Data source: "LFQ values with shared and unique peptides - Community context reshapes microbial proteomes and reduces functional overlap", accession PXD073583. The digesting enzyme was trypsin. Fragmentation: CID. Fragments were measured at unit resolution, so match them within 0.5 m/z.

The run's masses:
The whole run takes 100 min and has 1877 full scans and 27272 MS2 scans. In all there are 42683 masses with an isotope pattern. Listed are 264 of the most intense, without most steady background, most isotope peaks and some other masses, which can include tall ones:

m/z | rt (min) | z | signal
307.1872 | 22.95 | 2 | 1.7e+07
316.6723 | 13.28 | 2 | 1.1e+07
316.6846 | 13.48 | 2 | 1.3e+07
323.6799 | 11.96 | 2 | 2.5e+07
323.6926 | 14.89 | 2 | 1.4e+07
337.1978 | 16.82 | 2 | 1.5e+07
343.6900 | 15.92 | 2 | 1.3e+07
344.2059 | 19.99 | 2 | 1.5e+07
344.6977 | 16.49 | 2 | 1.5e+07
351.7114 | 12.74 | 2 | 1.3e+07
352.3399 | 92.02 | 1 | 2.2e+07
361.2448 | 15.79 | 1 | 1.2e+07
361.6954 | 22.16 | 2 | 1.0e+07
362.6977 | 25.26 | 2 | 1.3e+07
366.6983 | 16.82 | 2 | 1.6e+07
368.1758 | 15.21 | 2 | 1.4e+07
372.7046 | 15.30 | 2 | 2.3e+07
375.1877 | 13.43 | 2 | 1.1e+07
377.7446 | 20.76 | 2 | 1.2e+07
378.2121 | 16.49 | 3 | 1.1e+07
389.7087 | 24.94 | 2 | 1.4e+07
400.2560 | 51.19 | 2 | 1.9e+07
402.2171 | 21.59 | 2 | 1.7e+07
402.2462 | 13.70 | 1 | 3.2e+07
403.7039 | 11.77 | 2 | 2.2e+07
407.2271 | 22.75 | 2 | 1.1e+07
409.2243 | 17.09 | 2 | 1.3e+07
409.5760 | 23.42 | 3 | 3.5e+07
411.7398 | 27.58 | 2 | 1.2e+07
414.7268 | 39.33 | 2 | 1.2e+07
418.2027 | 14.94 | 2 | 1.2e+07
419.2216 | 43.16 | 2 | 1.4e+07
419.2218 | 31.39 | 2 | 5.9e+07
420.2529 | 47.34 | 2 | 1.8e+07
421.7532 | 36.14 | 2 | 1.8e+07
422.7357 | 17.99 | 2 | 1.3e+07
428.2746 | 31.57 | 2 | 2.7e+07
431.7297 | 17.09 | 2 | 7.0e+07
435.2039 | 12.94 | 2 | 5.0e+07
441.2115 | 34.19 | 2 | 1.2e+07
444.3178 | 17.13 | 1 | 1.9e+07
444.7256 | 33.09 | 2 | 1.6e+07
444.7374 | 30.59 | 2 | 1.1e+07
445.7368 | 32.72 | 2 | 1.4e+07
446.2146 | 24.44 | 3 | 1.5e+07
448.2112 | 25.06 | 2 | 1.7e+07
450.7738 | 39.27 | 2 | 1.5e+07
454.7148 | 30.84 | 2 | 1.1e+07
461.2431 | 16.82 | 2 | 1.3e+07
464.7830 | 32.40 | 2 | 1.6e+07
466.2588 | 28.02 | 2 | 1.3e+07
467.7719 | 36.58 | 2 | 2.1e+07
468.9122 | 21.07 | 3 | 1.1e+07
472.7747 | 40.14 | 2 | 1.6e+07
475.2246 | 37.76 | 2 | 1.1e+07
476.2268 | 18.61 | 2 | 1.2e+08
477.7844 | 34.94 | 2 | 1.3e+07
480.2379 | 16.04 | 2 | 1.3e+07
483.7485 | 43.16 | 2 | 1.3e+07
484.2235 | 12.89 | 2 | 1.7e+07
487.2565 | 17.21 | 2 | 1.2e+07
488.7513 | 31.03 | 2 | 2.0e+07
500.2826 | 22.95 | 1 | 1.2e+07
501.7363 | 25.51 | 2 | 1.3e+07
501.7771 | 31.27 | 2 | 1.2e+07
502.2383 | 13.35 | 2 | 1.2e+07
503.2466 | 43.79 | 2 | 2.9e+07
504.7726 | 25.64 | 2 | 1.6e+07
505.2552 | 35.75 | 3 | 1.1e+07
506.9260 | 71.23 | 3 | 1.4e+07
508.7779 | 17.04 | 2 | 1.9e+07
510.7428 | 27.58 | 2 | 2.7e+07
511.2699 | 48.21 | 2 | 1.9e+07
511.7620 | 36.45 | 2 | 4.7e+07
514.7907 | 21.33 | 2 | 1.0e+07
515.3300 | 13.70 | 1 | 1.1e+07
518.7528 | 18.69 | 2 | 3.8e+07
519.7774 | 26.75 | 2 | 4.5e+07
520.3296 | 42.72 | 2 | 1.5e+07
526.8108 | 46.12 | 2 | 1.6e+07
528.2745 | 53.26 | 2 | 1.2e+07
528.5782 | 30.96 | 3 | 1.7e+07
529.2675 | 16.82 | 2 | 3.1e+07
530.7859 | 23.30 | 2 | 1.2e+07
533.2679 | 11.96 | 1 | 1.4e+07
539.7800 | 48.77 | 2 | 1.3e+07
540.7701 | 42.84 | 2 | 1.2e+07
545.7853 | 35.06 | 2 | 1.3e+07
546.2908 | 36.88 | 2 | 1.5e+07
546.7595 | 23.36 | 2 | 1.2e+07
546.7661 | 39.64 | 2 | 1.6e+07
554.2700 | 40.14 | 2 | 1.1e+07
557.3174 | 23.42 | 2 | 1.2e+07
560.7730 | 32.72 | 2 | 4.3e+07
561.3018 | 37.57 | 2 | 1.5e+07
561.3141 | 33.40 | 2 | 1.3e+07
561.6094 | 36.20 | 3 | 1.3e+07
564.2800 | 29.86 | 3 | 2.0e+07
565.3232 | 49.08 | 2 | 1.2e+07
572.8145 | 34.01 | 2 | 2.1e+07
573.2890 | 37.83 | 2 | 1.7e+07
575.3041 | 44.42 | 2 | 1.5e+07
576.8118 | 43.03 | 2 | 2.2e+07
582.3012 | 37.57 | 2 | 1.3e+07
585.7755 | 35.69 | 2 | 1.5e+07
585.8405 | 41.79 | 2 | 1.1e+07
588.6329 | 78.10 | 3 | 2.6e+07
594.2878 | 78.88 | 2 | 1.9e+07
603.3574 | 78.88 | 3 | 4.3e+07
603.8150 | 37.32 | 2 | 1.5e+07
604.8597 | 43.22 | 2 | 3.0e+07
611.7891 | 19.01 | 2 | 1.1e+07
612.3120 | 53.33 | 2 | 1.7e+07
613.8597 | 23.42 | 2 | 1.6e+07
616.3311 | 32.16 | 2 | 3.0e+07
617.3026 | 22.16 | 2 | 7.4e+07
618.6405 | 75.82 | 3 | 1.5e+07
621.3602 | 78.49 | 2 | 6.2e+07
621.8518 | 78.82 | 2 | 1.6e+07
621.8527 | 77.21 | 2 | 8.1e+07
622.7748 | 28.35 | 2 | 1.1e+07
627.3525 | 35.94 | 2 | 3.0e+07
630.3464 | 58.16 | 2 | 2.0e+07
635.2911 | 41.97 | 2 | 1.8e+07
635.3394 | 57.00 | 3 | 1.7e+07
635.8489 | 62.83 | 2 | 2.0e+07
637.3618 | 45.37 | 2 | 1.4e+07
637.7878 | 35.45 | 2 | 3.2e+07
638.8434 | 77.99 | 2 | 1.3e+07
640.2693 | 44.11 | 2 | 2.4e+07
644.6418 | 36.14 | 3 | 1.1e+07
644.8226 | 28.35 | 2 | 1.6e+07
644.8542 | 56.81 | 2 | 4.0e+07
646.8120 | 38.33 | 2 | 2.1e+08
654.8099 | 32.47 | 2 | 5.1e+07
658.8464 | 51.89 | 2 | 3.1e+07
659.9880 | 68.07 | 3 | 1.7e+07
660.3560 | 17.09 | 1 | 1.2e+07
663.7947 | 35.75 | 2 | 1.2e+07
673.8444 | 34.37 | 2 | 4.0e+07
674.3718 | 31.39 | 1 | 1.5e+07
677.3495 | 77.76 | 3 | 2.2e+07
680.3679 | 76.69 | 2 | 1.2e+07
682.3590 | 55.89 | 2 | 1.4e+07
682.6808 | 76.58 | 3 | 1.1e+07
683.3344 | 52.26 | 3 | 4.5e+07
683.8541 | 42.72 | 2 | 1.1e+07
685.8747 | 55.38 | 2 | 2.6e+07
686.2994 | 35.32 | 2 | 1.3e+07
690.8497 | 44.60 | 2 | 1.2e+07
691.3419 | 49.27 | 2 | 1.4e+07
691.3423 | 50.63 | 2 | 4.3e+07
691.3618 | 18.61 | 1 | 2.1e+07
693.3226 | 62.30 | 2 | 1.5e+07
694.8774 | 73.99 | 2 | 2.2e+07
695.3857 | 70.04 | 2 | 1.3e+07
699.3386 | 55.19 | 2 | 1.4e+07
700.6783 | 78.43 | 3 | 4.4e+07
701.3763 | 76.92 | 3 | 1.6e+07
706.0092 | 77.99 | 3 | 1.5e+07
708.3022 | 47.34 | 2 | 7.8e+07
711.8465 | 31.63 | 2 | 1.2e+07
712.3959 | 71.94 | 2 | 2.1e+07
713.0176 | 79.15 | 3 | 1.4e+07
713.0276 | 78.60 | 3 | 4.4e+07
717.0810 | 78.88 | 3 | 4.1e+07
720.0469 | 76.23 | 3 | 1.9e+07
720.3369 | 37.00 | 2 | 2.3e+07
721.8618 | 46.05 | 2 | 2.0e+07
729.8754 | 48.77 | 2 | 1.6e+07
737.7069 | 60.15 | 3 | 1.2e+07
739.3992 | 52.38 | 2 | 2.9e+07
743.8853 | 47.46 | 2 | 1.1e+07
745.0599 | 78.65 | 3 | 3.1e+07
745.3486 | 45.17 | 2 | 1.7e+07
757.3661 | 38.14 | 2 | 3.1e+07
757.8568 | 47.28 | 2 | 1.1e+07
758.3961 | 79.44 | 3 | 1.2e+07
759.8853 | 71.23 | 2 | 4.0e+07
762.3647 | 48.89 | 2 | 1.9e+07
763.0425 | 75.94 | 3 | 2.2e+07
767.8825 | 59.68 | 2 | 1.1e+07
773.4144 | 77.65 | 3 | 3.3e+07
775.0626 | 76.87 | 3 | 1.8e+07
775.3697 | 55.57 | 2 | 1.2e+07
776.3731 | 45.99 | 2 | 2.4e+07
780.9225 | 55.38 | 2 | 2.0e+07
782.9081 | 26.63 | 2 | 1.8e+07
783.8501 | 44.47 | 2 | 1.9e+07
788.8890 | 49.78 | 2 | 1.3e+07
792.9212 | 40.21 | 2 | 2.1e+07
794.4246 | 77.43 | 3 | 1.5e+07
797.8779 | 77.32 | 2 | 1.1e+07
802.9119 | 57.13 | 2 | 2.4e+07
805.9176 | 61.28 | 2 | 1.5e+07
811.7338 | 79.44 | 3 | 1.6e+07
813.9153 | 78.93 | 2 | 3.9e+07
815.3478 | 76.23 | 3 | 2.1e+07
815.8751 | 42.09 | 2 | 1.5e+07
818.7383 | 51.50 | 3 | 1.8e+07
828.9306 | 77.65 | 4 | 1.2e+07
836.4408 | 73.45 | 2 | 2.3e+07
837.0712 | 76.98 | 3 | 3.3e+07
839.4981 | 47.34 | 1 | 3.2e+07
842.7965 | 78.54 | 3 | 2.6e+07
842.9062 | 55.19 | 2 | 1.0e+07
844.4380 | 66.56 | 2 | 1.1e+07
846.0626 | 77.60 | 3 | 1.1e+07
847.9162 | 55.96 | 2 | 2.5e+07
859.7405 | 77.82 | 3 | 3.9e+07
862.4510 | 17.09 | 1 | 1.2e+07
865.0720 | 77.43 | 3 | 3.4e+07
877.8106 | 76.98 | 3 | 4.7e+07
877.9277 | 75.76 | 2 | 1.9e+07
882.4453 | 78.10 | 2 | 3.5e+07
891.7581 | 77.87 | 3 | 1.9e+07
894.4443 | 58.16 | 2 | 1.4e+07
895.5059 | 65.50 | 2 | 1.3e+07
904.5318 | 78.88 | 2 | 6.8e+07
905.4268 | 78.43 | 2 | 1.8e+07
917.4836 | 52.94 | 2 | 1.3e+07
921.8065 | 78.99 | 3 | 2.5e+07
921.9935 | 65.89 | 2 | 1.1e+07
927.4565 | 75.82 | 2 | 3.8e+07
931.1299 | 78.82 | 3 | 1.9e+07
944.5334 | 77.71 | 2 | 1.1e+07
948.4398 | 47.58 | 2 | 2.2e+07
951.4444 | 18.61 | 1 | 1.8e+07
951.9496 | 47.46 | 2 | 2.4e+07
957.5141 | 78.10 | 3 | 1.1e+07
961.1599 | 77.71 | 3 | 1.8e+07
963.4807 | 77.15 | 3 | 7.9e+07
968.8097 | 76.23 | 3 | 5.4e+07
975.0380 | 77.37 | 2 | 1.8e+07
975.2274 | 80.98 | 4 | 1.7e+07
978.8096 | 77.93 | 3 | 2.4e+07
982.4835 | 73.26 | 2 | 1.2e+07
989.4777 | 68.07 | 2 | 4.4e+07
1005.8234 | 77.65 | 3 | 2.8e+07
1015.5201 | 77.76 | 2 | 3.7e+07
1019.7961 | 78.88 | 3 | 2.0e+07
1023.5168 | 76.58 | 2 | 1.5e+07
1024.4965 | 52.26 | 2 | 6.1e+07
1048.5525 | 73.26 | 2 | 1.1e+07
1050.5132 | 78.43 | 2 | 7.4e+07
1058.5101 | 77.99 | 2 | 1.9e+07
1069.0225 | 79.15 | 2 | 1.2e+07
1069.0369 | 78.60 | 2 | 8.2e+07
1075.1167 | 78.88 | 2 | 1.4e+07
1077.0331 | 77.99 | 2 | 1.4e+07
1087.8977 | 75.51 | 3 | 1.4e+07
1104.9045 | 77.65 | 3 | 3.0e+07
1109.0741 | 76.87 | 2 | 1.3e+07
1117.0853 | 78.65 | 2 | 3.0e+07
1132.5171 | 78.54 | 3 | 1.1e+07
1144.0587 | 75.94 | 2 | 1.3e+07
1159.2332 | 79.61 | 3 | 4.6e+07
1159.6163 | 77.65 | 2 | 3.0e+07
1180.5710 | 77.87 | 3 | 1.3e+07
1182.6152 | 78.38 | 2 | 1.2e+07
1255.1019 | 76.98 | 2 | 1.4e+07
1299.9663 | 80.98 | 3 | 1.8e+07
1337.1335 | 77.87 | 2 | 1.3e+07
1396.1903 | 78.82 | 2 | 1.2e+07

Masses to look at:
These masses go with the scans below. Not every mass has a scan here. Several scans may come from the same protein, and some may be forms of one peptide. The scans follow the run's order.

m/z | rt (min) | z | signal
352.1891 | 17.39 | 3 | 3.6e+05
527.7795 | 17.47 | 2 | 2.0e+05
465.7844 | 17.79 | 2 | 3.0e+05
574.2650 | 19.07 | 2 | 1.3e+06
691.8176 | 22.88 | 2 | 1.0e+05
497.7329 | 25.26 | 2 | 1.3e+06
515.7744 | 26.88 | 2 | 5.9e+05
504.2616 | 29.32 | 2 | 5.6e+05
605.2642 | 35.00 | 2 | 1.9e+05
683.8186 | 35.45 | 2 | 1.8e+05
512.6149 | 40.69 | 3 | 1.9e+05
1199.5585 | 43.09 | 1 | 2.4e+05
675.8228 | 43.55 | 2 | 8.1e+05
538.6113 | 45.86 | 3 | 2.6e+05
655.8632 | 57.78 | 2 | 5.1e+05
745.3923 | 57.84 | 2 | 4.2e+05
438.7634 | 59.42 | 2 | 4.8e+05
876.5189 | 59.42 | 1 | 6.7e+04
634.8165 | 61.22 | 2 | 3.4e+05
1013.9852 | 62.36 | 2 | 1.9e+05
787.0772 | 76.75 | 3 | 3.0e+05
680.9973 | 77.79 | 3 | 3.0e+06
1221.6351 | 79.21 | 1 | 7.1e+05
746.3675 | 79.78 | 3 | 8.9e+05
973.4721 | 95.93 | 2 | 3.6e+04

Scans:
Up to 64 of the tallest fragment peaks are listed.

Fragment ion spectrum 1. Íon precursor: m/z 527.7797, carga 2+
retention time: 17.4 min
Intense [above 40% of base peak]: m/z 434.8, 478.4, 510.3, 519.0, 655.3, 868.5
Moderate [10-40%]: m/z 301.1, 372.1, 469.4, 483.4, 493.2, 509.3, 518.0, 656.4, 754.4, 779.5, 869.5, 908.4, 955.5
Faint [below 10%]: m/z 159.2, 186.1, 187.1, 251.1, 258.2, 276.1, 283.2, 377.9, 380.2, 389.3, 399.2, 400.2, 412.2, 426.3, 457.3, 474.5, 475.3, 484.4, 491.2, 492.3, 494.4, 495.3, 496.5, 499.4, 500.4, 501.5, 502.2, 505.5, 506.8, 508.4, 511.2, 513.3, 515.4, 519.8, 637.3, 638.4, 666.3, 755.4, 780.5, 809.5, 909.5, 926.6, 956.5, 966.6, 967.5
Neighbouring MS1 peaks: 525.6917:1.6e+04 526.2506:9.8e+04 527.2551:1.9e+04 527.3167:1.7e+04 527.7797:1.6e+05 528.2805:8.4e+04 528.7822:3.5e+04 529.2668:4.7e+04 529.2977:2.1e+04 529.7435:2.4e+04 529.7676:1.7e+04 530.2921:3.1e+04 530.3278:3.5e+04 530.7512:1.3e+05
Best hit: VSNVEHLEK
Confidence: confident
Next best: none close
Source protein: Phosphate:Na+ symporter (SAMN02745229_03229, A0A1M6BVN1, Butyrivibrio fibrisolvens)
Fragment annotation: 159.2 is a2+ | 187.1 is b2+ | 258.2 is y2-H2O+ | 276.1 is y2+ | 283.2 is b3-H2O+ | 301.1 is b3+ | 389.3 is y3+ | 400.2 is b4+ | 434.8 is y7++ | 469.4 is y8-H2O++ | 478.4 is y8++ | 509.3 is y4-NH3+ | 519.0 is p-H2O++ | 637.3 is y5-H2O+ | 638.4 is y5-H2O+ iso1 | 655.3 is y5+ | 656.4 is y5+ iso1 | 666.3 is b6+ | 754.4 is y6+ | 755.4 is y6+ iso1 | 779.5 is b7+ | 780.5 is b7+ iso1 | 868.5 is y7+ | 869.5 is y7+ iso1 | 908.4 is b8+ | 909.5 is b8+ iso1 | 955.5 is y8+ | 956.5 is y8+ iso1

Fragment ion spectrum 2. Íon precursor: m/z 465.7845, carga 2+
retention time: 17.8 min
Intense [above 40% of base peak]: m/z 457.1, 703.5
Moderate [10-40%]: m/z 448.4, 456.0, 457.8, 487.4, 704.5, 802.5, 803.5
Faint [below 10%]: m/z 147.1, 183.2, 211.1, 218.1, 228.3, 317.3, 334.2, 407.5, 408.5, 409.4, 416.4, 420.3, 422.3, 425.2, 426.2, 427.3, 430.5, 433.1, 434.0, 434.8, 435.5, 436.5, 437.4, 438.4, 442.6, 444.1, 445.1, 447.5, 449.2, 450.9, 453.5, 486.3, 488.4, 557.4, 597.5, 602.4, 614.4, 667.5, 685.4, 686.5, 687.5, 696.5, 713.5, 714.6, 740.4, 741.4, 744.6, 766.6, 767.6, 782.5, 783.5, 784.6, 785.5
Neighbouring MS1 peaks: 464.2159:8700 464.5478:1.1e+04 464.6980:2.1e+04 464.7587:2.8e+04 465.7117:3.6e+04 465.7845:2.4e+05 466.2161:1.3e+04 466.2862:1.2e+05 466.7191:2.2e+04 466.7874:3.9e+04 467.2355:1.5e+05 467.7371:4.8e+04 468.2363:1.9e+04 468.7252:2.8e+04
Best hit: KVTDAVVAK
Confidence: confident
Next best: none close
Source protein: Radical SAM core domain-containing protein (SAMN02745229_03801, A0A1M6EWQ8, Butyrivibrio fibrisolvens)
Fragment annotation: 211.1 is b2-NH3+ | 218.1 is y2+ | 228.3 is b2+ | 317.3 is y3+ | 444.1 is b4+ | 445.1 is b4+ iso1 | 457.1 is p-H2O++ | 487.4 is y5+ | 488.4 is y5+ iso1 | 602.4 is y6+ | 614.4 is b6+ | 685.4 is y7-H2O+ | 703.5 is y7+ | 704.5 is y7+ iso1 | 713.5 is b7+ | 714.6 is b7+ iso1 | 784.6 is b8+ | 802.5 is y8+ | 803.5 is y8+ iso1

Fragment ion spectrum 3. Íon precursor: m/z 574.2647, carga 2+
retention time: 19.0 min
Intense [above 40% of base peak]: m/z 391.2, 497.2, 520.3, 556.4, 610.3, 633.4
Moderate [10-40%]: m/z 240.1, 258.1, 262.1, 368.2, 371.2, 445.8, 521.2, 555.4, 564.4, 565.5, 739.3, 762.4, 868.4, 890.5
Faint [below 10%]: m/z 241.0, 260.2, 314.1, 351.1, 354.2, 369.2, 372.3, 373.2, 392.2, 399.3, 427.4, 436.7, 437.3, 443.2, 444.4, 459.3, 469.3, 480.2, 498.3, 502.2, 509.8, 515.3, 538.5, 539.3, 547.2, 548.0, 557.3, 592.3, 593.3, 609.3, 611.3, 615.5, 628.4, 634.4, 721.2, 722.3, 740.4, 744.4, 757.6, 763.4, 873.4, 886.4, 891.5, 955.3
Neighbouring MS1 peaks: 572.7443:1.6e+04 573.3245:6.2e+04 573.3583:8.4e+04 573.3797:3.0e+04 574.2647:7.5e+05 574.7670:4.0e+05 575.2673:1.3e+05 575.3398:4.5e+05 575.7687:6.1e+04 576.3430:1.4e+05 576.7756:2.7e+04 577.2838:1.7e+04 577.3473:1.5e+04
Best hit: EQQELEESR
Confidence: confident
Next best: none close
Source protein: Phosphate:Na+ symporter (SAMN02745229_03229, A0A1M6BVN1, Butyrivibrio fibrisolvens)
Fragment annotation: 240.1 is b2-H2O+ | 258.1 is b2+ | 262.1 is y2+ | 368.2 is b3-H2O+ | 391.2 is y3+ | 392.2 is y3+ iso1 | 436.7 is y7-H2O++ | 445.8 is y7++ | 497.2 is b4-H2O+ | 502.2 is y4-H2O+ | 515.3 is b4+ | 520.3 is y4+ | 521.2 is y4+ iso1 | 610.3 is b5-H2O+ | 628.4 is b5+ | 633.4 is y5+ | 634.4 is y5+ iso1 | 739.3 is b6-H2O+ | 744.4 is y6-H2O+ | 762.4 is y6+ | 763.4 is y6+ iso1 | 868.4 is b7-H2O+ | 873.4 is y7-NH3+ | 886.4 is b7+ | 890.5 is y7+ | 891.5 is y7+ iso1 | 955.3 is b8-H2O+

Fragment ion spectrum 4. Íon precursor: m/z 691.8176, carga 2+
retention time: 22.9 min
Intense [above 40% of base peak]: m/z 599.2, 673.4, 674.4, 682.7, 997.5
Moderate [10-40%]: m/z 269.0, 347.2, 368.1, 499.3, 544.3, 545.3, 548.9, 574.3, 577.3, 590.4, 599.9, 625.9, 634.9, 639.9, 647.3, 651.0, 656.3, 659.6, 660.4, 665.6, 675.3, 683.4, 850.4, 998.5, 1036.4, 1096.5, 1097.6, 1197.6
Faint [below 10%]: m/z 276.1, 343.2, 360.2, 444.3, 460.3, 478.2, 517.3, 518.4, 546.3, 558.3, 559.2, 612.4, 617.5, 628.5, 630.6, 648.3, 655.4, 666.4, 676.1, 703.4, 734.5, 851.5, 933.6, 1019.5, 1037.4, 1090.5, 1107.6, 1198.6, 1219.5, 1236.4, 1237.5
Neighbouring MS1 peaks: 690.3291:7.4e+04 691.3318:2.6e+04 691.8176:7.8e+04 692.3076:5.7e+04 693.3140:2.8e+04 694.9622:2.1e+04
Best hit: NATVM(ox)M(ox)ENLAEK
Confidence: confident
Next best: none close
Source protein: Phosphate:Na+ symporter (SAMN02745229_03229, A0A1M6BVN1, Butyrivibrio fibrisolvens)
Fragment annotation: 276.1 is y2+ | 343.2 is y6-H2O++ | 347.2 is y3+ | 368.1 is b4-H2O+ | 460.3 is y4+ | 499.3 is y8++ | 548.9 is y9++ | 574.3 is y5+ | 590.4 is y10-H2O++ | 599.2 is y10++ | 634.9 is y11++ | 682.7 is p-H2O++ | 703.4 is y6+ | 850.4 is y7+ | 851.5 is y7+ iso1 | 997.5 is y8+ | 998.5 is y8+ iso1 | 1019.5 is b9-NH3+ | 1036.4 is b9+ | 1037.4 is b9+ iso1 | 1090.5 is b10-NH3+ | 1096.5 is y9+ | 1097.6 is y9+ iso1 | 1107.6 is b10+ | 1197.6 is y10+ | 1198.6 is y10+ iso1 | 1219.5 is b11-NH3+ | 1236.4 is b11+ | 1237.5 is b11+ iso1

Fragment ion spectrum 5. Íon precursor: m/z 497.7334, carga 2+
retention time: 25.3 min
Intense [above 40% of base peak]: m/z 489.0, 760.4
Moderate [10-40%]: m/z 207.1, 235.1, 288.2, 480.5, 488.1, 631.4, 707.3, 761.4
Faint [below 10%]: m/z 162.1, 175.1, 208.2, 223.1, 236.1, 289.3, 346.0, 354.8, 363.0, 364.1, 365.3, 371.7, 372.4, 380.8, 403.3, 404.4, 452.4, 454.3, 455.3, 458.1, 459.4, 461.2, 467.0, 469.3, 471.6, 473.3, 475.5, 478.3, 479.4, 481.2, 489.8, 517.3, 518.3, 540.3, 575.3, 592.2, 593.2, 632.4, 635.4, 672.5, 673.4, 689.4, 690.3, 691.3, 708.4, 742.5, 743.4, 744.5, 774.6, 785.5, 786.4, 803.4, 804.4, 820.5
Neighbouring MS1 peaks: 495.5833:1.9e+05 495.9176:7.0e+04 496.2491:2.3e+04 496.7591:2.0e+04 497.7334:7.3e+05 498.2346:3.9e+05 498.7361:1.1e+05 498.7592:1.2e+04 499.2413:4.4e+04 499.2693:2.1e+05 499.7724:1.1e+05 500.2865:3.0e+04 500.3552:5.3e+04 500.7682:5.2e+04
Best hit: SFENNDIR
Confidence: confident
Next best: none close
Source protein: Phosphate:Na+ symporter (SAMN02745229_03229, A0A1M6BVN1, Butyrivibrio fibrisolvens)
Fragment annotation: 175.1 is y1+ | 207.1 is a2+ | 235.1 is b2+ | 288.2 is y2+ | 364.1 is b3+ | 380.8 is y6++ | 403.3 is y3+ | 404.4 is y3+ iso1 | 454.3 is y7++ | 478.3 is b4+ | 489.0 is p-H2O++ | 517.3 is y4+ | 518.3 is y4+ iso1 | 592.2 is b5+ | 593.2 is b5+ iso1 | 631.4 is y5+ | 632.4 is y5+ iso1 | 690.3 is b6-NH3+ | 691.3 is b6-NH3+ iso1 | 707.3 is b6+ | 708.4 is b6+ iso1 | 742.5 is y6-H2O+ | 743.4 is y6-NH3+ | 744.5 is y6-NH3+ iso1 | 760.4 is y6+ | 761.4 is y6+ iso1 | 803.4 is b7-NH3+ | 804.4 is b7-NH3+ iso1 | 820.5 is b7+

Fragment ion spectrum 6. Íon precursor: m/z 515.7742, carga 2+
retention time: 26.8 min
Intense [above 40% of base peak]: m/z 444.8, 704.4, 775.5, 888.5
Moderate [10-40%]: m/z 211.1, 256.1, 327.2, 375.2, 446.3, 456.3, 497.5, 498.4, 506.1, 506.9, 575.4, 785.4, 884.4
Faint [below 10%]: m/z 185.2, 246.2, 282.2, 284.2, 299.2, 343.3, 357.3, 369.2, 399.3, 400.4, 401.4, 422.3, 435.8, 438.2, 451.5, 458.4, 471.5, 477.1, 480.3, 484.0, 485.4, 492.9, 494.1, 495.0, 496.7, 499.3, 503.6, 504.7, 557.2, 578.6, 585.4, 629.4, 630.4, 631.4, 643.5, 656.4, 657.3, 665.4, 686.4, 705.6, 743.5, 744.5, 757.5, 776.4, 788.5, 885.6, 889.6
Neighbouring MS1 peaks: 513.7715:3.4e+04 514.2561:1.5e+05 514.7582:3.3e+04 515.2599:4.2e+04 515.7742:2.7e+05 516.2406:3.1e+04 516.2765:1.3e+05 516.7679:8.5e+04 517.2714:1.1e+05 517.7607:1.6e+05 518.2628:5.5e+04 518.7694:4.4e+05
Best hit: AALAEEAEVK
Confidence: confident
Next best: none close
Source protein: Radical SAM core domain-containing protein (SAMN02745229_03801, A0A1M6EWQ8, Butyrivibrio fibrisolvens)
Fragment annotation: 246.2 is y2+ | 256.1 is b3+ | 299.2 is a4+ | 327.2 is b4+ | 357.3 is y3-H2O+ | 375.2 is y3+ | 438.2 is b5-H2O+ | 444.8 is y8++ | 446.3 is y4+ | 456.3 is b5+ | 480.3 is y9++ | 506.9 is p-H2O++ | 575.4 is y5+ | 585.4 is b6+ | 656.4 is b7+ | 657.3 is b7+ iso1 | 704.4 is y6+ | 705.6 is y6+ iso1 | 775.5 is y7+ | 776.4 is y7+ iso1 | 785.4 is b8+ | 884.4 is b9+ | 885.6 is b9+ iso1 | 888.5 is y8+ | 889.6 is y8+ iso1

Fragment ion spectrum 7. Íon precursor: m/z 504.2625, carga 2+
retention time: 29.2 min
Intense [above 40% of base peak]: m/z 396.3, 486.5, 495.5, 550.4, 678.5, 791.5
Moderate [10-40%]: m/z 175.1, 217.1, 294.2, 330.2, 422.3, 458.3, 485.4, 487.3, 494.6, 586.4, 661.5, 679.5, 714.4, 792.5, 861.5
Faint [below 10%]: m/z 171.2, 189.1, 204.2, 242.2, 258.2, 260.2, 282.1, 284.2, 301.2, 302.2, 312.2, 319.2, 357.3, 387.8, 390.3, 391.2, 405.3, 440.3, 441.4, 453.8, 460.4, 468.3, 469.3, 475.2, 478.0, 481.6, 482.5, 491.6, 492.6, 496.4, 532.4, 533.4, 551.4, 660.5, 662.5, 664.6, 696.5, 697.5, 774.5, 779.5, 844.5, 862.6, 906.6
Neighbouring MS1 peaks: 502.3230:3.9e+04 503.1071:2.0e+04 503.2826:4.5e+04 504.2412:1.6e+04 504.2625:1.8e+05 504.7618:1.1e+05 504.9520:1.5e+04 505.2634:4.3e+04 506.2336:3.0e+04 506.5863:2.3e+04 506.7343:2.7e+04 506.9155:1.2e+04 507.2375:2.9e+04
Best hit: TDIQQQFK
Confidence: confident
Next best: none close
Source protein: Radical SAM core domain-containing protein (SAMN02745229_03801, A0A1M6EWQ8, Butyrivibrio fibrisolvens)
Fragment annotation: 217.1 is b2+ | 294.2 is y2+ | 302.2 is a3+ | 312.2 is b3-H2O+ | 330.2 is b3+ | 396.3 is y6++ | 405.3 is y3-NH3+ | 422.3 is y3+ | 440.3 is b4-H2O+ | 453.8 is y7++ | 458.3 is b4+ | 495.5 is p-H2O++ | 532.4 is y4-H2O+ | 533.4 is y4-NH3+ | 550.4 is y4+ | 551.4 is y4+ iso1 | 586.4 is b5+ | 660.5 is y5-H2O+ | 661.5 is y5-NH3+ | 662.5 is y5-NH3+ iso1 | 678.5 is y5+ | 679.5 is y5+ iso1 | 696.5 is b6-H2O+ | 714.4 is b6+ | 774.5 is y6-NH3+ | 791.5 is y6+ | 792.5 is y6+ iso1 | 844.5 is b7-NH3+ | 861.5 is b7+ | 862.6 is b7+ iso1 | 906.6 is y7+

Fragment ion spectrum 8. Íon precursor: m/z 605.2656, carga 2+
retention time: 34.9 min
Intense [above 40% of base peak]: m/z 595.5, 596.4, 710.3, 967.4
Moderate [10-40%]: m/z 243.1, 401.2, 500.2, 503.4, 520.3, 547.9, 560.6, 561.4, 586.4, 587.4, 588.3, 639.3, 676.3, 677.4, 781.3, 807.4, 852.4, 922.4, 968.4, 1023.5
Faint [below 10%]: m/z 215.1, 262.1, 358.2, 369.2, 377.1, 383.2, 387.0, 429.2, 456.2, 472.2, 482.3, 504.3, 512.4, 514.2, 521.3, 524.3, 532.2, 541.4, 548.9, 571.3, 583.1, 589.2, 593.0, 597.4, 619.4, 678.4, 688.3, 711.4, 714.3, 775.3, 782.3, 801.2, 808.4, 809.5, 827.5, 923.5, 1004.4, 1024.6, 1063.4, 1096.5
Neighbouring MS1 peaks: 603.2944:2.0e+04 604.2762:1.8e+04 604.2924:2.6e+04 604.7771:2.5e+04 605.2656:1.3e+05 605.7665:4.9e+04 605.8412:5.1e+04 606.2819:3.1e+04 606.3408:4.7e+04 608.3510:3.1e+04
Best hit: IEDAAADDFDK
Confidence: confident
Next best: none close
Source protein: Phosphate:Na+ symporter (SAMN02745229_03229, A0A1M6BVN1, Butyrivibrio fibrisolvens)
Fragment annotation: 215.1 is a2+ | 243.1 is b2+ | 262.1 is y2+ | 358.2 is b3+ | 401.2 is a4+ | 429.2 is b4+ | 472.2 is a5+ | 482.3 is b5-H2O+ | 500.2 is b5+ | 524.3 is y4+ | 571.3 is b6+ | 639.3 is y5+ | 710.3 is y6+ | 711.4 is y6+ iso1 | 781.3 is y7+ | 782.3 is y7+ iso1 | 801.2 is b8+ | 852.4 is y8+ | 967.4 is y9+ | 968.4 is y9+ iso1 | 1063.4 is b10+ | 1096.5 is y10+

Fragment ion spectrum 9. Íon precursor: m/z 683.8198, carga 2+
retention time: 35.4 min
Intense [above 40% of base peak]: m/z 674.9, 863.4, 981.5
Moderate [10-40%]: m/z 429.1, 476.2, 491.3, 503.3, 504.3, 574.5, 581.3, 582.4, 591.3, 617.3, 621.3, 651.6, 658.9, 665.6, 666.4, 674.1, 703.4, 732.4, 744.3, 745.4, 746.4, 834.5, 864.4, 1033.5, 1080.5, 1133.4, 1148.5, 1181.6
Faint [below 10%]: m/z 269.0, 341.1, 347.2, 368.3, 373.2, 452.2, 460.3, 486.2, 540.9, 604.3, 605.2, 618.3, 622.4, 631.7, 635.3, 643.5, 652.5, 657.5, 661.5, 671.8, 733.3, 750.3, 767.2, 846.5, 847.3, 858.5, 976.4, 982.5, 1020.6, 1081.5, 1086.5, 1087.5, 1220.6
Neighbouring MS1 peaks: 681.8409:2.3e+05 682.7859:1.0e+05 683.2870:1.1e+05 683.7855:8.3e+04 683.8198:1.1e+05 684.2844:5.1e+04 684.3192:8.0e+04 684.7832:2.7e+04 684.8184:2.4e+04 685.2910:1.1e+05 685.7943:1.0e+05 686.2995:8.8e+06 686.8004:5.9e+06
Relative to scan 4, the neutral mass is about 16.00 Da lighter. The peaks in common include scan 4's y3+, y4+, y5+ and y6+. Shifted by that mass, divided by the ion's charge: scan 4's b9+ to 1020.6, b11+ to 1220.6, y7+ to 834.5, y8+ to 981.5, y8++ to 491.3.
Best hit: NATVM(ox)MENLAEK
Confidence: fairly confident
Next best: none close
Source protein: Phosphate:Na+ symporter (SAMN02745229_03229, A0A1M6BVN1, Butyrivibrio fibrisolvens)
Fragment annotation: 269.0 is b3-H2O+ | 347.2 is y3+ | 368.3 is b4-H2O+ | 460.3 is y4+ | 491.3 is y8++ | 540.9 is y9++ | 574.5 is y5+ | 591.3 is y10++ | 674.9 is p-H2O++ | 703.4 is y6+ | 834.5 is y7+ | 981.5 is y8+ | 982.5 is y8+ iso1 | 1020.6 is b9+ | 1080.5 is y9+ | 1081.5 is y9+ iso1 | 1181.6 is y10+ | 1220.6 is b11+

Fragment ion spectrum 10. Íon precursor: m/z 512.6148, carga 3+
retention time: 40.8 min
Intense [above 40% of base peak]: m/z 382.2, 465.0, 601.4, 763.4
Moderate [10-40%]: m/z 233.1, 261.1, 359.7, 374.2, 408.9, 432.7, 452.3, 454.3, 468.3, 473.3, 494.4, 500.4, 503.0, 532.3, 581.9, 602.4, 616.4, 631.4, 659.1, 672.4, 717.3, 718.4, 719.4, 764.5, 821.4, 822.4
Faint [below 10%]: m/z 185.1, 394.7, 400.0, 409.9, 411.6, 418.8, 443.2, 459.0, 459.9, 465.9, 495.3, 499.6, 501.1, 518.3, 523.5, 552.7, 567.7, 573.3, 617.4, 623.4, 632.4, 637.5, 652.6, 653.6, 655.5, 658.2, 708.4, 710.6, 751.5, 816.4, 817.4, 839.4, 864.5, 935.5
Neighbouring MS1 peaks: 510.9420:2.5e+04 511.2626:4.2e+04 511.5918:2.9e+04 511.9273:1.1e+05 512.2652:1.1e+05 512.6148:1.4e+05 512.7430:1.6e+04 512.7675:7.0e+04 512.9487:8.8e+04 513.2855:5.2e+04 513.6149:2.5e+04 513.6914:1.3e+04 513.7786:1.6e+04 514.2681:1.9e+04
Best hit: ISDHALNIAQVAQR
Confidence: confident
Next best: none close
Source protein: Phosphate:Na+ symporter (SAMN02745229_03229, A0A1M6BVN1, Butyrivibrio fibrisolvens)
Fragment annotation: 374.2 is y3+ | 432.7 is b8++ | 468.3 is b9++ | 473.3 is y4+ | 532.3 is b10++ | 581.9 is b11++ | 601.4 is y5+ | 602.4 is y5+ iso1 | 637.5 is b6+ | 672.4 is y6+ | 751.5 is b7+ | 864.5 is b8+ | 935.5 is b9+

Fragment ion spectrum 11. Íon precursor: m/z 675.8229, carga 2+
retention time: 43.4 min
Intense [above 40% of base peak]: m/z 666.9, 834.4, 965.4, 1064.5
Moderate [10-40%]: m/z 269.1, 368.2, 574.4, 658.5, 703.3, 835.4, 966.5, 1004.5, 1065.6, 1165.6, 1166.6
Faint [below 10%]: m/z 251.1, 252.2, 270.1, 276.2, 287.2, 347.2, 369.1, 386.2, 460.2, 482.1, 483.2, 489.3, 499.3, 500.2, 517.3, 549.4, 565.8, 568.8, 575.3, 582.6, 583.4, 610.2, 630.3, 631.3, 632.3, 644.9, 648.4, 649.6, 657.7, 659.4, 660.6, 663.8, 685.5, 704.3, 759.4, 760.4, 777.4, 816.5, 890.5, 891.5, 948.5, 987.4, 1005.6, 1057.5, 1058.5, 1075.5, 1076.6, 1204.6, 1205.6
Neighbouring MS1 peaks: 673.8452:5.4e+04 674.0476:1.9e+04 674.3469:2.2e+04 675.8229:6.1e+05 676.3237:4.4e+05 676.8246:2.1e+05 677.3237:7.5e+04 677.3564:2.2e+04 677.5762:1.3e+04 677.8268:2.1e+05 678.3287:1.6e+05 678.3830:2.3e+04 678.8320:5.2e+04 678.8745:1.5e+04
Against scan 9, this peptide measures about 15.99 Da lighter. Recurring here: scan 9's y3+, y4+, y5+, y6+ and y7+. Shifted by that mass: scan 9's b9+ to 1004.5, b11+ to 1204.6, y8+ to 965.4, y9+ to 1064.5, y10+ to 1165.6.
Best hit: NATVMMENLAEK
Confidence: confident
Next best: none close
Source protein: Phosphate:Na+ symporter (SAMN02745229_03229, A0A1M6BVN1, Butyrivibrio fibrisolvens)
Fragment annotation: 269.1 is b3-H2O+ | 276.2 is y2+ | 287.2 is b3+ | 347.2 is y3+ | 368.2 is b4-H2O+ | 386.2 is b4+ | 460.2 is y4+ | 489.3 is a5+ | 499.3 is b5-H2O+ | 517.3 is b5+ | 574.4 is y5+ | 575.3 is y5+ iso1 | 583.4 is y10++ | 630.3 is b6-H2O+ | 648.4 is b6+ | 666.9 is p-H2O++ | 685.5 is y6-H2O+ | 703.3 is y6+ | 704.3 is y6+ iso1 | 759.4 is b7-H2O+ | 777.4 is b7+ | 816.5 is y7-H2O+ | 834.4 is y7+ | 835.4 is y7+ iso1 | 948.5 is y8-NH3+ | 965.4 is y8+ | 966.5 is y8+ iso1 | 987.4 is b9-NH3+ | 1004.5 is b9+ | 1005.6 is b9+ iso1 | 1057.5 is b10-H2O+ | 1058.5 is b10-NH3+ | 1064.5 is y9+ | 1065.6 is y9+ iso1 | 1075.5 is b10+ | 1076.6 is b10+ iso1 | 1165.6 is y10+ | 1166.6 is y10+ iso1 | 1204.6 is b11+ | 1205.6 is b11+ iso1

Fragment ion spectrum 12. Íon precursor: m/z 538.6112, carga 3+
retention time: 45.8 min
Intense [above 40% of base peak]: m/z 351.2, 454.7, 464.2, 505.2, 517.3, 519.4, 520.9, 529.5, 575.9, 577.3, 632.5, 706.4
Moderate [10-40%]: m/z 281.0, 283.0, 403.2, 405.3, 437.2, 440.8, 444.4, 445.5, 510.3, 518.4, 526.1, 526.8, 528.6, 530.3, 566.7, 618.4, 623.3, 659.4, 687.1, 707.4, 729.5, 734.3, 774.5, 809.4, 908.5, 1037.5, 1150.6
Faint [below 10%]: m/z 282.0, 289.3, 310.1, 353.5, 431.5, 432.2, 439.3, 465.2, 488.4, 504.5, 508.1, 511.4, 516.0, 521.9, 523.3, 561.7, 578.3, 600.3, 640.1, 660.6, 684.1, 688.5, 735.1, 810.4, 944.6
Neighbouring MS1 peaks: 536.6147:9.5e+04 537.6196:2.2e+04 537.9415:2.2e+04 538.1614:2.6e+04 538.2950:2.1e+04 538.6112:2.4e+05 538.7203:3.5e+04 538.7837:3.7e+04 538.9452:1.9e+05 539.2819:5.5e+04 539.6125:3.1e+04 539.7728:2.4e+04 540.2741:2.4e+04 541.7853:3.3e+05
Best hit: unidentified

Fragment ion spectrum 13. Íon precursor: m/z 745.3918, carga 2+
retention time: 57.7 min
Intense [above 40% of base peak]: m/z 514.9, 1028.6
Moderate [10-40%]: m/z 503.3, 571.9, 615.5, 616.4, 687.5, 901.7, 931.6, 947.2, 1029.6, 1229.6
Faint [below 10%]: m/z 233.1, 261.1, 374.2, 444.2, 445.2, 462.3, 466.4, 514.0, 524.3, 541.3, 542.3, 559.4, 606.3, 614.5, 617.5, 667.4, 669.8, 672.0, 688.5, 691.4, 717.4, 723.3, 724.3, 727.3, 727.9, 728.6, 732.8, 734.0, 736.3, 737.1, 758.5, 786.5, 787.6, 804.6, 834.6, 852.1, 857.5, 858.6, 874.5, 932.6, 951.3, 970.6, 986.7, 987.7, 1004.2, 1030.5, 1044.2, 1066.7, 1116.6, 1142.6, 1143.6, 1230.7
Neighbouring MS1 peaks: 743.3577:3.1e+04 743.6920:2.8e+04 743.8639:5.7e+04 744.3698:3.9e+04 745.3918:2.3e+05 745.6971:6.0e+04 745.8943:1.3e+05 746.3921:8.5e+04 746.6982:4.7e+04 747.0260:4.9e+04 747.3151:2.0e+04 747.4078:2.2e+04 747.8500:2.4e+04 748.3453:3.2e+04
Best hit: FLSNPPFALEQAR
Confidence: confident
Next best: none close
Source protein: Phosphate:Na+ symporter (SAMN02745229_03229, A0A1M6BVN1, Butyrivibrio fibrisolvens)
Fragment annotation: 233.1 is a2+ | 261.1 is b2+ | 374.2 is y3+ | 444.2 is b4-H2O+ | 462.3 is b4+ | 466.4 is y8++ | 503.3 is y4+ | 514.9 is y9++ | 541.3 is b5-H2O+ | 542.3 is b5-NH3+ | 559.4 is b5+ | 571.9 is y10++ | 615.5 is y11++ | 616.4 is y5+ | 617.5 is y5+ iso1 | 672.0 is y12++ | 687.5 is y6+ | 688.5 is y6+ iso1 | 736.3 is p-H2O++ | 834.6 is y7+ | 857.5 is b8-NH3+ | 858.6 is b8-NH3+ iso1 | 874.5 is b8+ | 931.6 is y8+ | 932.6 is y8+ iso1 | 970.6 is b9-NH3+ | 1028.6 is y9+ | 1029.6 is y9+ iso1 | 1116.6 is b10+ | 1142.6 is y10+ | 1143.6 is y10+ iso1 | 1229.6 is y11+ | 1230.7 is y11+ iso1

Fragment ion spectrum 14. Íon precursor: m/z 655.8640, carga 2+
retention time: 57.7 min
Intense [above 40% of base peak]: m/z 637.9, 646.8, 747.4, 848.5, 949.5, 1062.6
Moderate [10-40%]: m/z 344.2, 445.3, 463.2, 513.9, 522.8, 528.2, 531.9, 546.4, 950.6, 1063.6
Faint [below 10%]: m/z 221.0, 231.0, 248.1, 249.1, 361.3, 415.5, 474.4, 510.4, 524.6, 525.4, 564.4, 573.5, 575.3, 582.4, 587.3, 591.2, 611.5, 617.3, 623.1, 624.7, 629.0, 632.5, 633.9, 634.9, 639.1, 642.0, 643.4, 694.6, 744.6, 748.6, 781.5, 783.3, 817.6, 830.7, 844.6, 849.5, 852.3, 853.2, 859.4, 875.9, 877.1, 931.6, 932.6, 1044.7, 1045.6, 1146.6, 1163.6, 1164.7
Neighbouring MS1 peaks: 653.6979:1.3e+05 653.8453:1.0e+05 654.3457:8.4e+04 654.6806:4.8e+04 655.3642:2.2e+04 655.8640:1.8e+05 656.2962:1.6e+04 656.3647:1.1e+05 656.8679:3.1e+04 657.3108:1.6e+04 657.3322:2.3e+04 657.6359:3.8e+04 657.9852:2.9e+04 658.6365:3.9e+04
Best hit: FTITTN(deam)GTLLTK
Confidence: confident
Next best: none close
Source protein: Radical SAM core domain-containing protein (SAMN02745229_03801, A0A1M6EWQ8, Butyrivibrio fibrisolvens)
Fragment annotation: 221.0 is a2+ | 248.1 is y2+ | 249.1 is b2+ | 344.2 is b3-H2O+ or y3-NH3+ | 361.3 is y3+ | 445.3 is b4-H2O+ | 463.2 is b4+ | 474.4 is y4+ | 522.8 is y10-H2O++ | 531.9 is y10++ | 546.4 is b5-H2O+ | 564.4 is b5+ | 575.3 is y5+ | 582.4 is y11++ | 632.5 is y6+ | 646.8 is p-H2O++ | 747.4 is y7+ | 748.6 is y7+ iso1 | 848.5 is y8+ | 849.5 is y8+ iso1 | 931.6 is y9-H2O+ | 949.5 is y9+ | 1044.7 is y10-H2O+ | 1062.6 is y10+ | 1163.6 is y11+

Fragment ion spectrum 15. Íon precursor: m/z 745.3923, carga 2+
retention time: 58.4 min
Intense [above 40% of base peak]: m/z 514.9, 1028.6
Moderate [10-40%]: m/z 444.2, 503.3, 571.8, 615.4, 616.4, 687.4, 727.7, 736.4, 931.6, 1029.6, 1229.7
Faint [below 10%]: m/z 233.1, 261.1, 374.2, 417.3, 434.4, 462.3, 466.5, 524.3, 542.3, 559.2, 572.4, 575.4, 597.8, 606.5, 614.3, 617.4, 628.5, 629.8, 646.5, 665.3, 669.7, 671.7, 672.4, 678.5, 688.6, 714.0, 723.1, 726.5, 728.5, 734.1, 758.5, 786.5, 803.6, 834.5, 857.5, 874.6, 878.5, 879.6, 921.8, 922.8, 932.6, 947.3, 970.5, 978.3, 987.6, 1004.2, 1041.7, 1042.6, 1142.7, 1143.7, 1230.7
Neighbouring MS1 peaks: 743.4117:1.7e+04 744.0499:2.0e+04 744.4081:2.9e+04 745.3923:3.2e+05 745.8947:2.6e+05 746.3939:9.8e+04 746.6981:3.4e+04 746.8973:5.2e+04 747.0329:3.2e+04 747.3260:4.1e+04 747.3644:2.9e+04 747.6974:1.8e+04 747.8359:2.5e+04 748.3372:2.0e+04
Same precursor as scan 13. The peaks in common include that scan's y8+, y8++, y9+, y9++, y10+, y10++, y11+ and y11++.
Best hit: FLSNPPFALEQAR
Confidence: confident
Next best: none close
Source protein: Phosphate:Na+ symporter (SAMN02745229_03229, A0A1M6BVN1, Butyrivibrio fibrisolvens)
Fragment annotation: 233.1 is a2+ | 261.1 is b2+ | 374.2 is y3+ | 434.4 is a4+ | 444.2 is b4-H2O+ | 462.3 is b4+ | 466.5 is y8++ | 503.3 is y4+ | 514.9 is y9++ | 542.3 is b5-NH3+ | 559.2 is b5+ | 571.8 is y10++ | 615.4 is y11++ | 616.4 is y5+ | 617.4 is y5+ iso1 | 687.4 is y6+ | 688.6 is y6+ iso1 | 736.4 is p-H2O++ | 786.5 is b7-NH3+ | 803.6 is b7+ | 834.5 is y7+ | 857.5 is b8-NH3+ | 874.6 is b8+ | 931.6 is y8+ | 932.6 is y8+ iso1 | 970.5 is b9-NH3+ | 987.6 is b9+ | 1028.6 is y9+ | 1029.6 is y9+ iso1 | 1142.7 is y10+ | 1143.7 is y10+ iso1 | 1229.7 is y11+ | 1230.7 is y11+ iso1

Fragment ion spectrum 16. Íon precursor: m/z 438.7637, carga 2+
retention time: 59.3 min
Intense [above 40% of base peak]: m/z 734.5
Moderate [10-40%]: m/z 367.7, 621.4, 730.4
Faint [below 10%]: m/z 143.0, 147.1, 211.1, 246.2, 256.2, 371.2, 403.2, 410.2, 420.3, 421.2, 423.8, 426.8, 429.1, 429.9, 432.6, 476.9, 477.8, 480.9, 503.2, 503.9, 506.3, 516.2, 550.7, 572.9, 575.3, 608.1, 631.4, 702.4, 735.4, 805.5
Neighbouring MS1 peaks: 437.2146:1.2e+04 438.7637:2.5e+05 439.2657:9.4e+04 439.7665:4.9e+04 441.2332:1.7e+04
Best hit: AALDFLVK
Confidence: confident
Next best: none close
Source protein: Radical SAM core domain-containing protein (SAMN02745229_03801, A0A1M6EWQ8, Butyrivibrio fibrisolvens)
Fragment annotation: 143.0 is b2+ | 147.1 is y1+ | 246.2 is y2+ | 256.2 is b3+ | 367.7 is y6++ | 371.2 is b4+ | 403.2 is y7++ | 429.9 is p-H2O++ | 506.3 is y4+ | 621.4 is y5+ | 631.4 is b6+ | 730.4 is b7+ | 734.5 is y6+ | 735.4 is y6+ iso1 | 805.5 is y7+

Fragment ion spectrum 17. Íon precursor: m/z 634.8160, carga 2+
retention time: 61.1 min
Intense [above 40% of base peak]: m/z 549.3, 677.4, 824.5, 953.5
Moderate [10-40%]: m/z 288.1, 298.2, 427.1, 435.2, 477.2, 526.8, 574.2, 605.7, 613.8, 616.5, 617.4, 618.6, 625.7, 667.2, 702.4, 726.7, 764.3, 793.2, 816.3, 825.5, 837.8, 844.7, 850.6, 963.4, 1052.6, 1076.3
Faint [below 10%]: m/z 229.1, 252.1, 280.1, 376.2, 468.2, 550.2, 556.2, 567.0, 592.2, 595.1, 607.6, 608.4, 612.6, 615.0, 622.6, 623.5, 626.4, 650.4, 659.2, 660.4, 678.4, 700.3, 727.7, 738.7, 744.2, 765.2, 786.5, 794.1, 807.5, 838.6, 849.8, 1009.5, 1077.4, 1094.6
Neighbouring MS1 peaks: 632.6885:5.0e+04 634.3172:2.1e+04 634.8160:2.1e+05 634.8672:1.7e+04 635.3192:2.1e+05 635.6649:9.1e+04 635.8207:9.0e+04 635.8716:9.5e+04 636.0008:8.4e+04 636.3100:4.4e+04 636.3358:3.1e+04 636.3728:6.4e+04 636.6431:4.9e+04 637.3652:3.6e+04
Best hit: ESVEFQNFLR
Confidence: confident
Next best: none close
Source protein: Phosphate:Na+ symporter (SAMN02745229_03229, A0A1M6BVN1, Butyrivibrio fibrisolvens)
Fragment annotation: 288.1 is a3+ or y2+ | 298.2 is b3-H2O+ | 427.1 is b4-H2O+ | 435.2 is y3+ | 468.2 is y7-H2O++ | 477.2 is y7++ | 526.8 is y8++ | 549.3 is y4+ | 550.2 is y4+ iso1 | 574.2 is b5-H2O+ | 592.2 is b5+ | 625.7 is p-H2O++ | 677.4 is y5+ | 678.4 is y5+ iso1 | 702.4 is b6-H2O+ | 816.3 is b7-H2O+ | 824.5 is y6+ | 825.5 is y6+ iso1 | 953.5 is y7+ | 963.4 is b8-H2O+ | 1052.6 is y8+ | 1094.6 is b9+

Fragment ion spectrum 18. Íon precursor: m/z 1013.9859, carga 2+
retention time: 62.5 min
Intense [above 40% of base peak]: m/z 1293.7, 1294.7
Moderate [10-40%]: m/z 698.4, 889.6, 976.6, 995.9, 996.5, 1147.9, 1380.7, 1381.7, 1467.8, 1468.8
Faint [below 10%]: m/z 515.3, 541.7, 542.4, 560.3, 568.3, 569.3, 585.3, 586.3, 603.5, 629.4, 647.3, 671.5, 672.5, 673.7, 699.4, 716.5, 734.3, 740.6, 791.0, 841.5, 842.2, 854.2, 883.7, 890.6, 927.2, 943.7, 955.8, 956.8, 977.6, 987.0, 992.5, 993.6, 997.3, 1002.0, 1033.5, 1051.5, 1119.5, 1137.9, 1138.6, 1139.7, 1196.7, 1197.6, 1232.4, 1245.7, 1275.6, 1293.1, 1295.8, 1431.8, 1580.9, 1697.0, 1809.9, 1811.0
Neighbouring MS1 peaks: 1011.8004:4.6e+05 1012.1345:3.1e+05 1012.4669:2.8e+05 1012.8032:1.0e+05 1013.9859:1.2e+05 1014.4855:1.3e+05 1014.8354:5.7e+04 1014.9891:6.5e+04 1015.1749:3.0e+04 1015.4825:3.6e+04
Best hit: DMVTLSSPGYSGSDDALIAK
Confidence: confident
Next best: none close
Source protein: Collagenase-like protease, PrtC family (SAMN02745229_02229, A0A1M5ZFK7, Butyrivibrio fibrisolvens)
Fragment annotation: 542.4 is b5-H2O+ | 560.3 is b5+ | 629.4 is b6-H2O+ | 716.5 is b7-H2O+ | 791.0 is y16++ | 841.5 is y17++ | 889.6 is y9+ | 890.6 is y9+ iso1 | 976.6 is y10+ | 977.6 is y10+ iso1 | 1033.5 is b10-H2O+ | 1051.5 is b10+ | 1138.6 is b11+ | 1139.7 is y11+ | 1196.7 is y12+ | 1197.6 is y12+ iso1 | 1275.6 is y13-H2O+ | 1293.7 is y13+ | 1294.7 is y13+ iso1 | 1380.7 is y14+ | 1381.7 is y14+ iso1 | 1467.8 is y15+ | 1468.8 is y15+ iso1 | 1580.9 is y16+ | 1697.0 is b17+ | 1809.9 is b18+ | 1811.0 is b18+ iso1

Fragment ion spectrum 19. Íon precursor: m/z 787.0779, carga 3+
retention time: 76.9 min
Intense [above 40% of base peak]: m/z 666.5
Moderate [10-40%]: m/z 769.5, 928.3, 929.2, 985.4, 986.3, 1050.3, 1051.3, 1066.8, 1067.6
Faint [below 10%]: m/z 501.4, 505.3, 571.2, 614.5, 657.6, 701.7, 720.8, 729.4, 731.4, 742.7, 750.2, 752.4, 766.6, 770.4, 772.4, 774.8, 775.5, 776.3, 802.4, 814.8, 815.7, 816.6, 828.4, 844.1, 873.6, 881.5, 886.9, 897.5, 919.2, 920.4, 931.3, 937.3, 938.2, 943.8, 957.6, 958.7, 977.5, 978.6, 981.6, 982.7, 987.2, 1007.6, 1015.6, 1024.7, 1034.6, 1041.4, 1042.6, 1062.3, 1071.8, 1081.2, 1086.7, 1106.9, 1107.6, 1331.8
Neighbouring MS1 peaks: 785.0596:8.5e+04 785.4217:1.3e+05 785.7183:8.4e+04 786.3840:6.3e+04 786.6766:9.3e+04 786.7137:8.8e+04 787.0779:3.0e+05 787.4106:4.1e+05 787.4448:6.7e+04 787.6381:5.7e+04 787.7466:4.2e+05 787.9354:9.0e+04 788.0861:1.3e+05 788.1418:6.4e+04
Best hit: FLEDPEAPFKVEEVDLNVLR
Confidence: confident
Next best: none close
Source protein: Collagenase-like protease, PrtC family (SAMN02745229_02229, A0A1M5ZFK7, Butyrivibrio fibrisolvens)
Fragment annotation: 501.4 is y4+ | 505.3 is b4+ | 614.5 is y5+ | 729.4 is y6+ | 766.6 is b13++ | 802.4 is b7+ | 828.4 is y7+ | 873.6 is b15++ | 881.5 is b8-H2O+ | 928.3 is y16++ | 957.6 is y8+ | 958.7 is y8+ iso1 | 985.4 is y17++ | 1050.3 is y18++ | 1086.7 is y9+

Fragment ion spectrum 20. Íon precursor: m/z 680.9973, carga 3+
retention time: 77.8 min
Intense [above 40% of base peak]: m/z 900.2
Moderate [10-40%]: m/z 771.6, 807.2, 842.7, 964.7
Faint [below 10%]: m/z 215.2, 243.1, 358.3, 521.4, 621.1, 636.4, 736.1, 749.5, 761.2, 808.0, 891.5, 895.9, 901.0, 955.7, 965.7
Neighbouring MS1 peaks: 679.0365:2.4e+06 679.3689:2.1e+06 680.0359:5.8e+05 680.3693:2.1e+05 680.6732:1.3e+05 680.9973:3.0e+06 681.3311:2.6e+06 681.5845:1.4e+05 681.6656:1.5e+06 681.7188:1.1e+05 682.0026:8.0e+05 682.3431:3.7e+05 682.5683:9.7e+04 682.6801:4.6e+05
Best hit: IEDAAADDFDKTLDNLFK
Confidence: confident
Next best: none close
Source protein: Phosphate:Na+ symporter (SAMN02745229_03229, A0A1M6BVN1, Butyrivibrio fibrisolvens)
Fragment annotation: 215.2 is a2+ | 243.1 is b2+ | 358.3 is b3+ | 521.4 is y4+ | 636.4 is y5+ | 736.1 is y12++ | 749.5 is y6+ | 771.6 is y13++ | 807.2 is y14++ | 842.7 is y15++ | 900.2 is y16++ | 955.7 is y17-H2O++ | 964.7 is y17++

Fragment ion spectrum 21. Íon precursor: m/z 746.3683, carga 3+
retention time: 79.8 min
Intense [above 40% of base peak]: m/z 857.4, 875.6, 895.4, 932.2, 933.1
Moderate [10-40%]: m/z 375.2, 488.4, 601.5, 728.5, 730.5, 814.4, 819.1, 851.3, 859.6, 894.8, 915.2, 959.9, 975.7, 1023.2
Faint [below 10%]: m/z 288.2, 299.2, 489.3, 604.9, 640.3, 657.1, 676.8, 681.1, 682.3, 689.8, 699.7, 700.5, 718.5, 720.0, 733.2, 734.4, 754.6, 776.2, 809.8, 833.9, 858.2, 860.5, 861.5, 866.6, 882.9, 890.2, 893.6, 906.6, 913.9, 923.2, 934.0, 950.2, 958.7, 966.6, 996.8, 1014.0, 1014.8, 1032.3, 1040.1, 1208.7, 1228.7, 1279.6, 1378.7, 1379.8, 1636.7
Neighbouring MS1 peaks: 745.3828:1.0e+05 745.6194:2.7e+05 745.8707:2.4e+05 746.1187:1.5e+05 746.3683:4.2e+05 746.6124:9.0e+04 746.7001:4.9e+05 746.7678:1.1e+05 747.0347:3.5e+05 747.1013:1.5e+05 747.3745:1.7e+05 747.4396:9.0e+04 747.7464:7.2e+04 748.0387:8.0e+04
Best hit: GTSYPESEVEEAVEEILSLR
Confidence: confident
Next best: none close
Source protein: Radical SAM core domain-containing protein (SAMN02745229_03801, A0A1M6EWQ8, Butyrivibrio fibrisolvens)
Fragment annotation: 288.2 is y2+ | 375.2 is y3+ | 488.4 is y4+ | 489.3 is y4+ iso1 | 601.5 is y5+ | 604.9 is b11++ | 640.3 is b12++ | 689.8 is b13++ | 730.5 is y6+ | 754.6 is b14++ | 819.1 is b15++ | 851.3 is b8+ | 857.4 is y15-H2O++ | 859.6 is y7+ | 860.5 is y7+ iso1 | 875.6 is b16++ | 915.2 is y16++ | 932.2 is b17++ | 950.2 is b9+ | 958.7 is y8+ | 966.6 is b18-H2O++ | 975.7 is b18++ | 996.8 is y17++ | 1023.2 is b19-H2O++ | 1040.1 is y18++ | 1208.7 is b11+ | 1279.6 is b12+ | 1378.7 is b13+ | 1379.8 is b13+ iso1 | 1636.7 is b15+

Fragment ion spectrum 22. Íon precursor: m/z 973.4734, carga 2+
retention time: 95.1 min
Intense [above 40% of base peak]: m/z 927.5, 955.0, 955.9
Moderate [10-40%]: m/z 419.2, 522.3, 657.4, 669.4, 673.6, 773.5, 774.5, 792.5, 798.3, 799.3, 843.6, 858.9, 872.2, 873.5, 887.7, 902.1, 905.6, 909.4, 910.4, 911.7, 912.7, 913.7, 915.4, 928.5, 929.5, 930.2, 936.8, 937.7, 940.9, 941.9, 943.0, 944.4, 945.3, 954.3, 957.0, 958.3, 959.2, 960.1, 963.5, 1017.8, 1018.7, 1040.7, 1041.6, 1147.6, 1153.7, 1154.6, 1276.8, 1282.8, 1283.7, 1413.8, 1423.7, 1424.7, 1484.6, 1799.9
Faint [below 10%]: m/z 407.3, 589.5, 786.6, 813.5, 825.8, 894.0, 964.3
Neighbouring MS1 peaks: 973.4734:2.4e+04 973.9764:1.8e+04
Best hit: SLFLAMELIEEFDMEK picked at isotope +1
Confidence: confident
Next best: none close
Source protein: Phosphate:Na+ symporter (SAMN02745229_03229, A0A1M6BVN1, Butyrivibrio fibrisolvens)
Fragment annotation: 407.3 is y3+ | 522.3 is y4+ | 669.4 is y5+ | 792.5 is b7+ | 798.3 is y6+ | 799.3 is y6+ iso1 | 887.7 is b8-H2O+ | 905.6 is b8+ | 909.4 is y7-H2O+ | 910.4 is y7-NH3+ | 927.5 is y7+ | 928.5 is y7+ iso1 | 1018.7 is b9+ | 1040.7 is y8+ | 1041.6 is y8+ iso1 | 1147.6 is b10+ | 1153.7 is y9+ | 1276.8 is b11+ | 1282.8 is y10+ | 1413.8 is y11+ | 1423.7 is b12+ | 1424.7 is b12+ iso1 | 1484.6 is y12+

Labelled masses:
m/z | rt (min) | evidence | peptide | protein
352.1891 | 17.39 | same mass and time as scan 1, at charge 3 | VSNVEHLEK | Phosphate:Na+ symporter (A0A1M6BVN1)
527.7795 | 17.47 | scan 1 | VSNVEHLEK | Phosphate:Na+ symporter (A0A1M6BVN1)
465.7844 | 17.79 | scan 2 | KVTDAVVAK | Radical SAM core domain-containing protein (A0A1M6EWQ8)
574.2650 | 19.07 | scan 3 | EQQELEESR | Phosphate:Na+ symporter (A0A1M6BVN1)
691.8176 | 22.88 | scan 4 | NATVM(ox)M(ox)ENLAEK | Phosphate:Na+ symporter (A0A1M6BVN1)
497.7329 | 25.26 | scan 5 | SFENNDIR | Phosphate:Na+ symporter (A0A1M6BVN1)
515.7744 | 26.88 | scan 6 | AALAEEAEVK | Radical SAM core domain-containing protein (A0A1M6EWQ8)
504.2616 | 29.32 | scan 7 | TDIQQQFK | Radical SAM core domain-containing protein (A0A1M6EWQ8)
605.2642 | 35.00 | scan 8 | IEDAAADDFDK | Phosphate:Na+ symporter (A0A1M6BVN1)
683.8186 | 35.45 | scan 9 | NATVM(ox)MENLAEK | Phosphate:Na+ symporter (A0A1M6BVN1)
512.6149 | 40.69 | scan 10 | ISDHALNIAQVAQR | Phosphate:Na+ symporter (A0A1M6BVN1)
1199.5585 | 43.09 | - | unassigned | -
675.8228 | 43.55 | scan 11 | NATVMMENLAEK | Phosphate:Na+ symporter (A0A1M6BVN1)
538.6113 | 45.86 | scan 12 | unassigned | -
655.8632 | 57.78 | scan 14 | FTITTN(deam)GTLLTK | Radical SAM core domain-containing protein (A0A1M6EWQ8)
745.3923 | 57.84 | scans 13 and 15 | FLSNPPFALEQAR | Phosphate:Na+ symporter (A0A1M6BVN1)
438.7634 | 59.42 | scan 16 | AALDFLVK | Radical SAM core domain-containing protein (A0A1M6EWQ8)
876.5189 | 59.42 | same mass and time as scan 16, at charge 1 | AALDFLVK | Radical SAM core domain-containing protein (A0A1M6EWQ8)
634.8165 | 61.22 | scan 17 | ESVEFQNFLR | Phosphate:Na+ symporter (A0A1M6BVN1)
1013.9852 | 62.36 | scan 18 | DMVTLSSPGYSGSDDALIAK | Collagenase-like protease, PrtC family (A0A1M5ZFK7)
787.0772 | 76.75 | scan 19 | FLEDPEAPFKVEEVDLNVLR | Collagenase-like protease, PrtC family (A0A1M5ZFK7)
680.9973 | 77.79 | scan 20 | IEDAAADDFDKTLDNLFK | Phosphate:Na+ symporter (A0A1M6BVN1)
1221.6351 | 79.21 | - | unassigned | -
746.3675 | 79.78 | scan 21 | GTSYPESEVEEAVEEILSLR | Radical SAM core domain-containing protein (A0A1M6EWQ8)
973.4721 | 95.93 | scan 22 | SLFLAMELIEEFDMEK picked at isotope +1 | Phosphate:Na+ symporter (A0A1M6BVN1)

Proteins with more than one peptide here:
- Scans 1, 3, 4, 5, 8, 9, 10, 11, 13, 15, 17, 20 and 22: 10 peptides of Phosphate:Na+ symporter (SAMN02745229_03229, A0A1M6BVN1, Butyrivibrio fibrisolvens). These scans cover residues 175-184, 332-340, 349-398, 440-453, 486-493 and 634-651 of its 669 residues.
- Scans 2, 6, 7, 14, 16 and 21: 6 peptides of Radical SAM core domain-containing protein (SAMN02745229_03801, A0A1M6EWQ8, Butyrivibrio fibrisolvens). These scans cover residues 64-92, 156-163, 207-218, 407-414 and 471-480 of its 483 residues.
- Scans 18 and 19: 2 peptides of Collagenase-like protease, PrtC family (SAMN02745229_02229, A0A1M5ZFK7, Butyrivibrio fibrisolvens). These scans cover residues 281-300 and 320-339 of its 452 residues.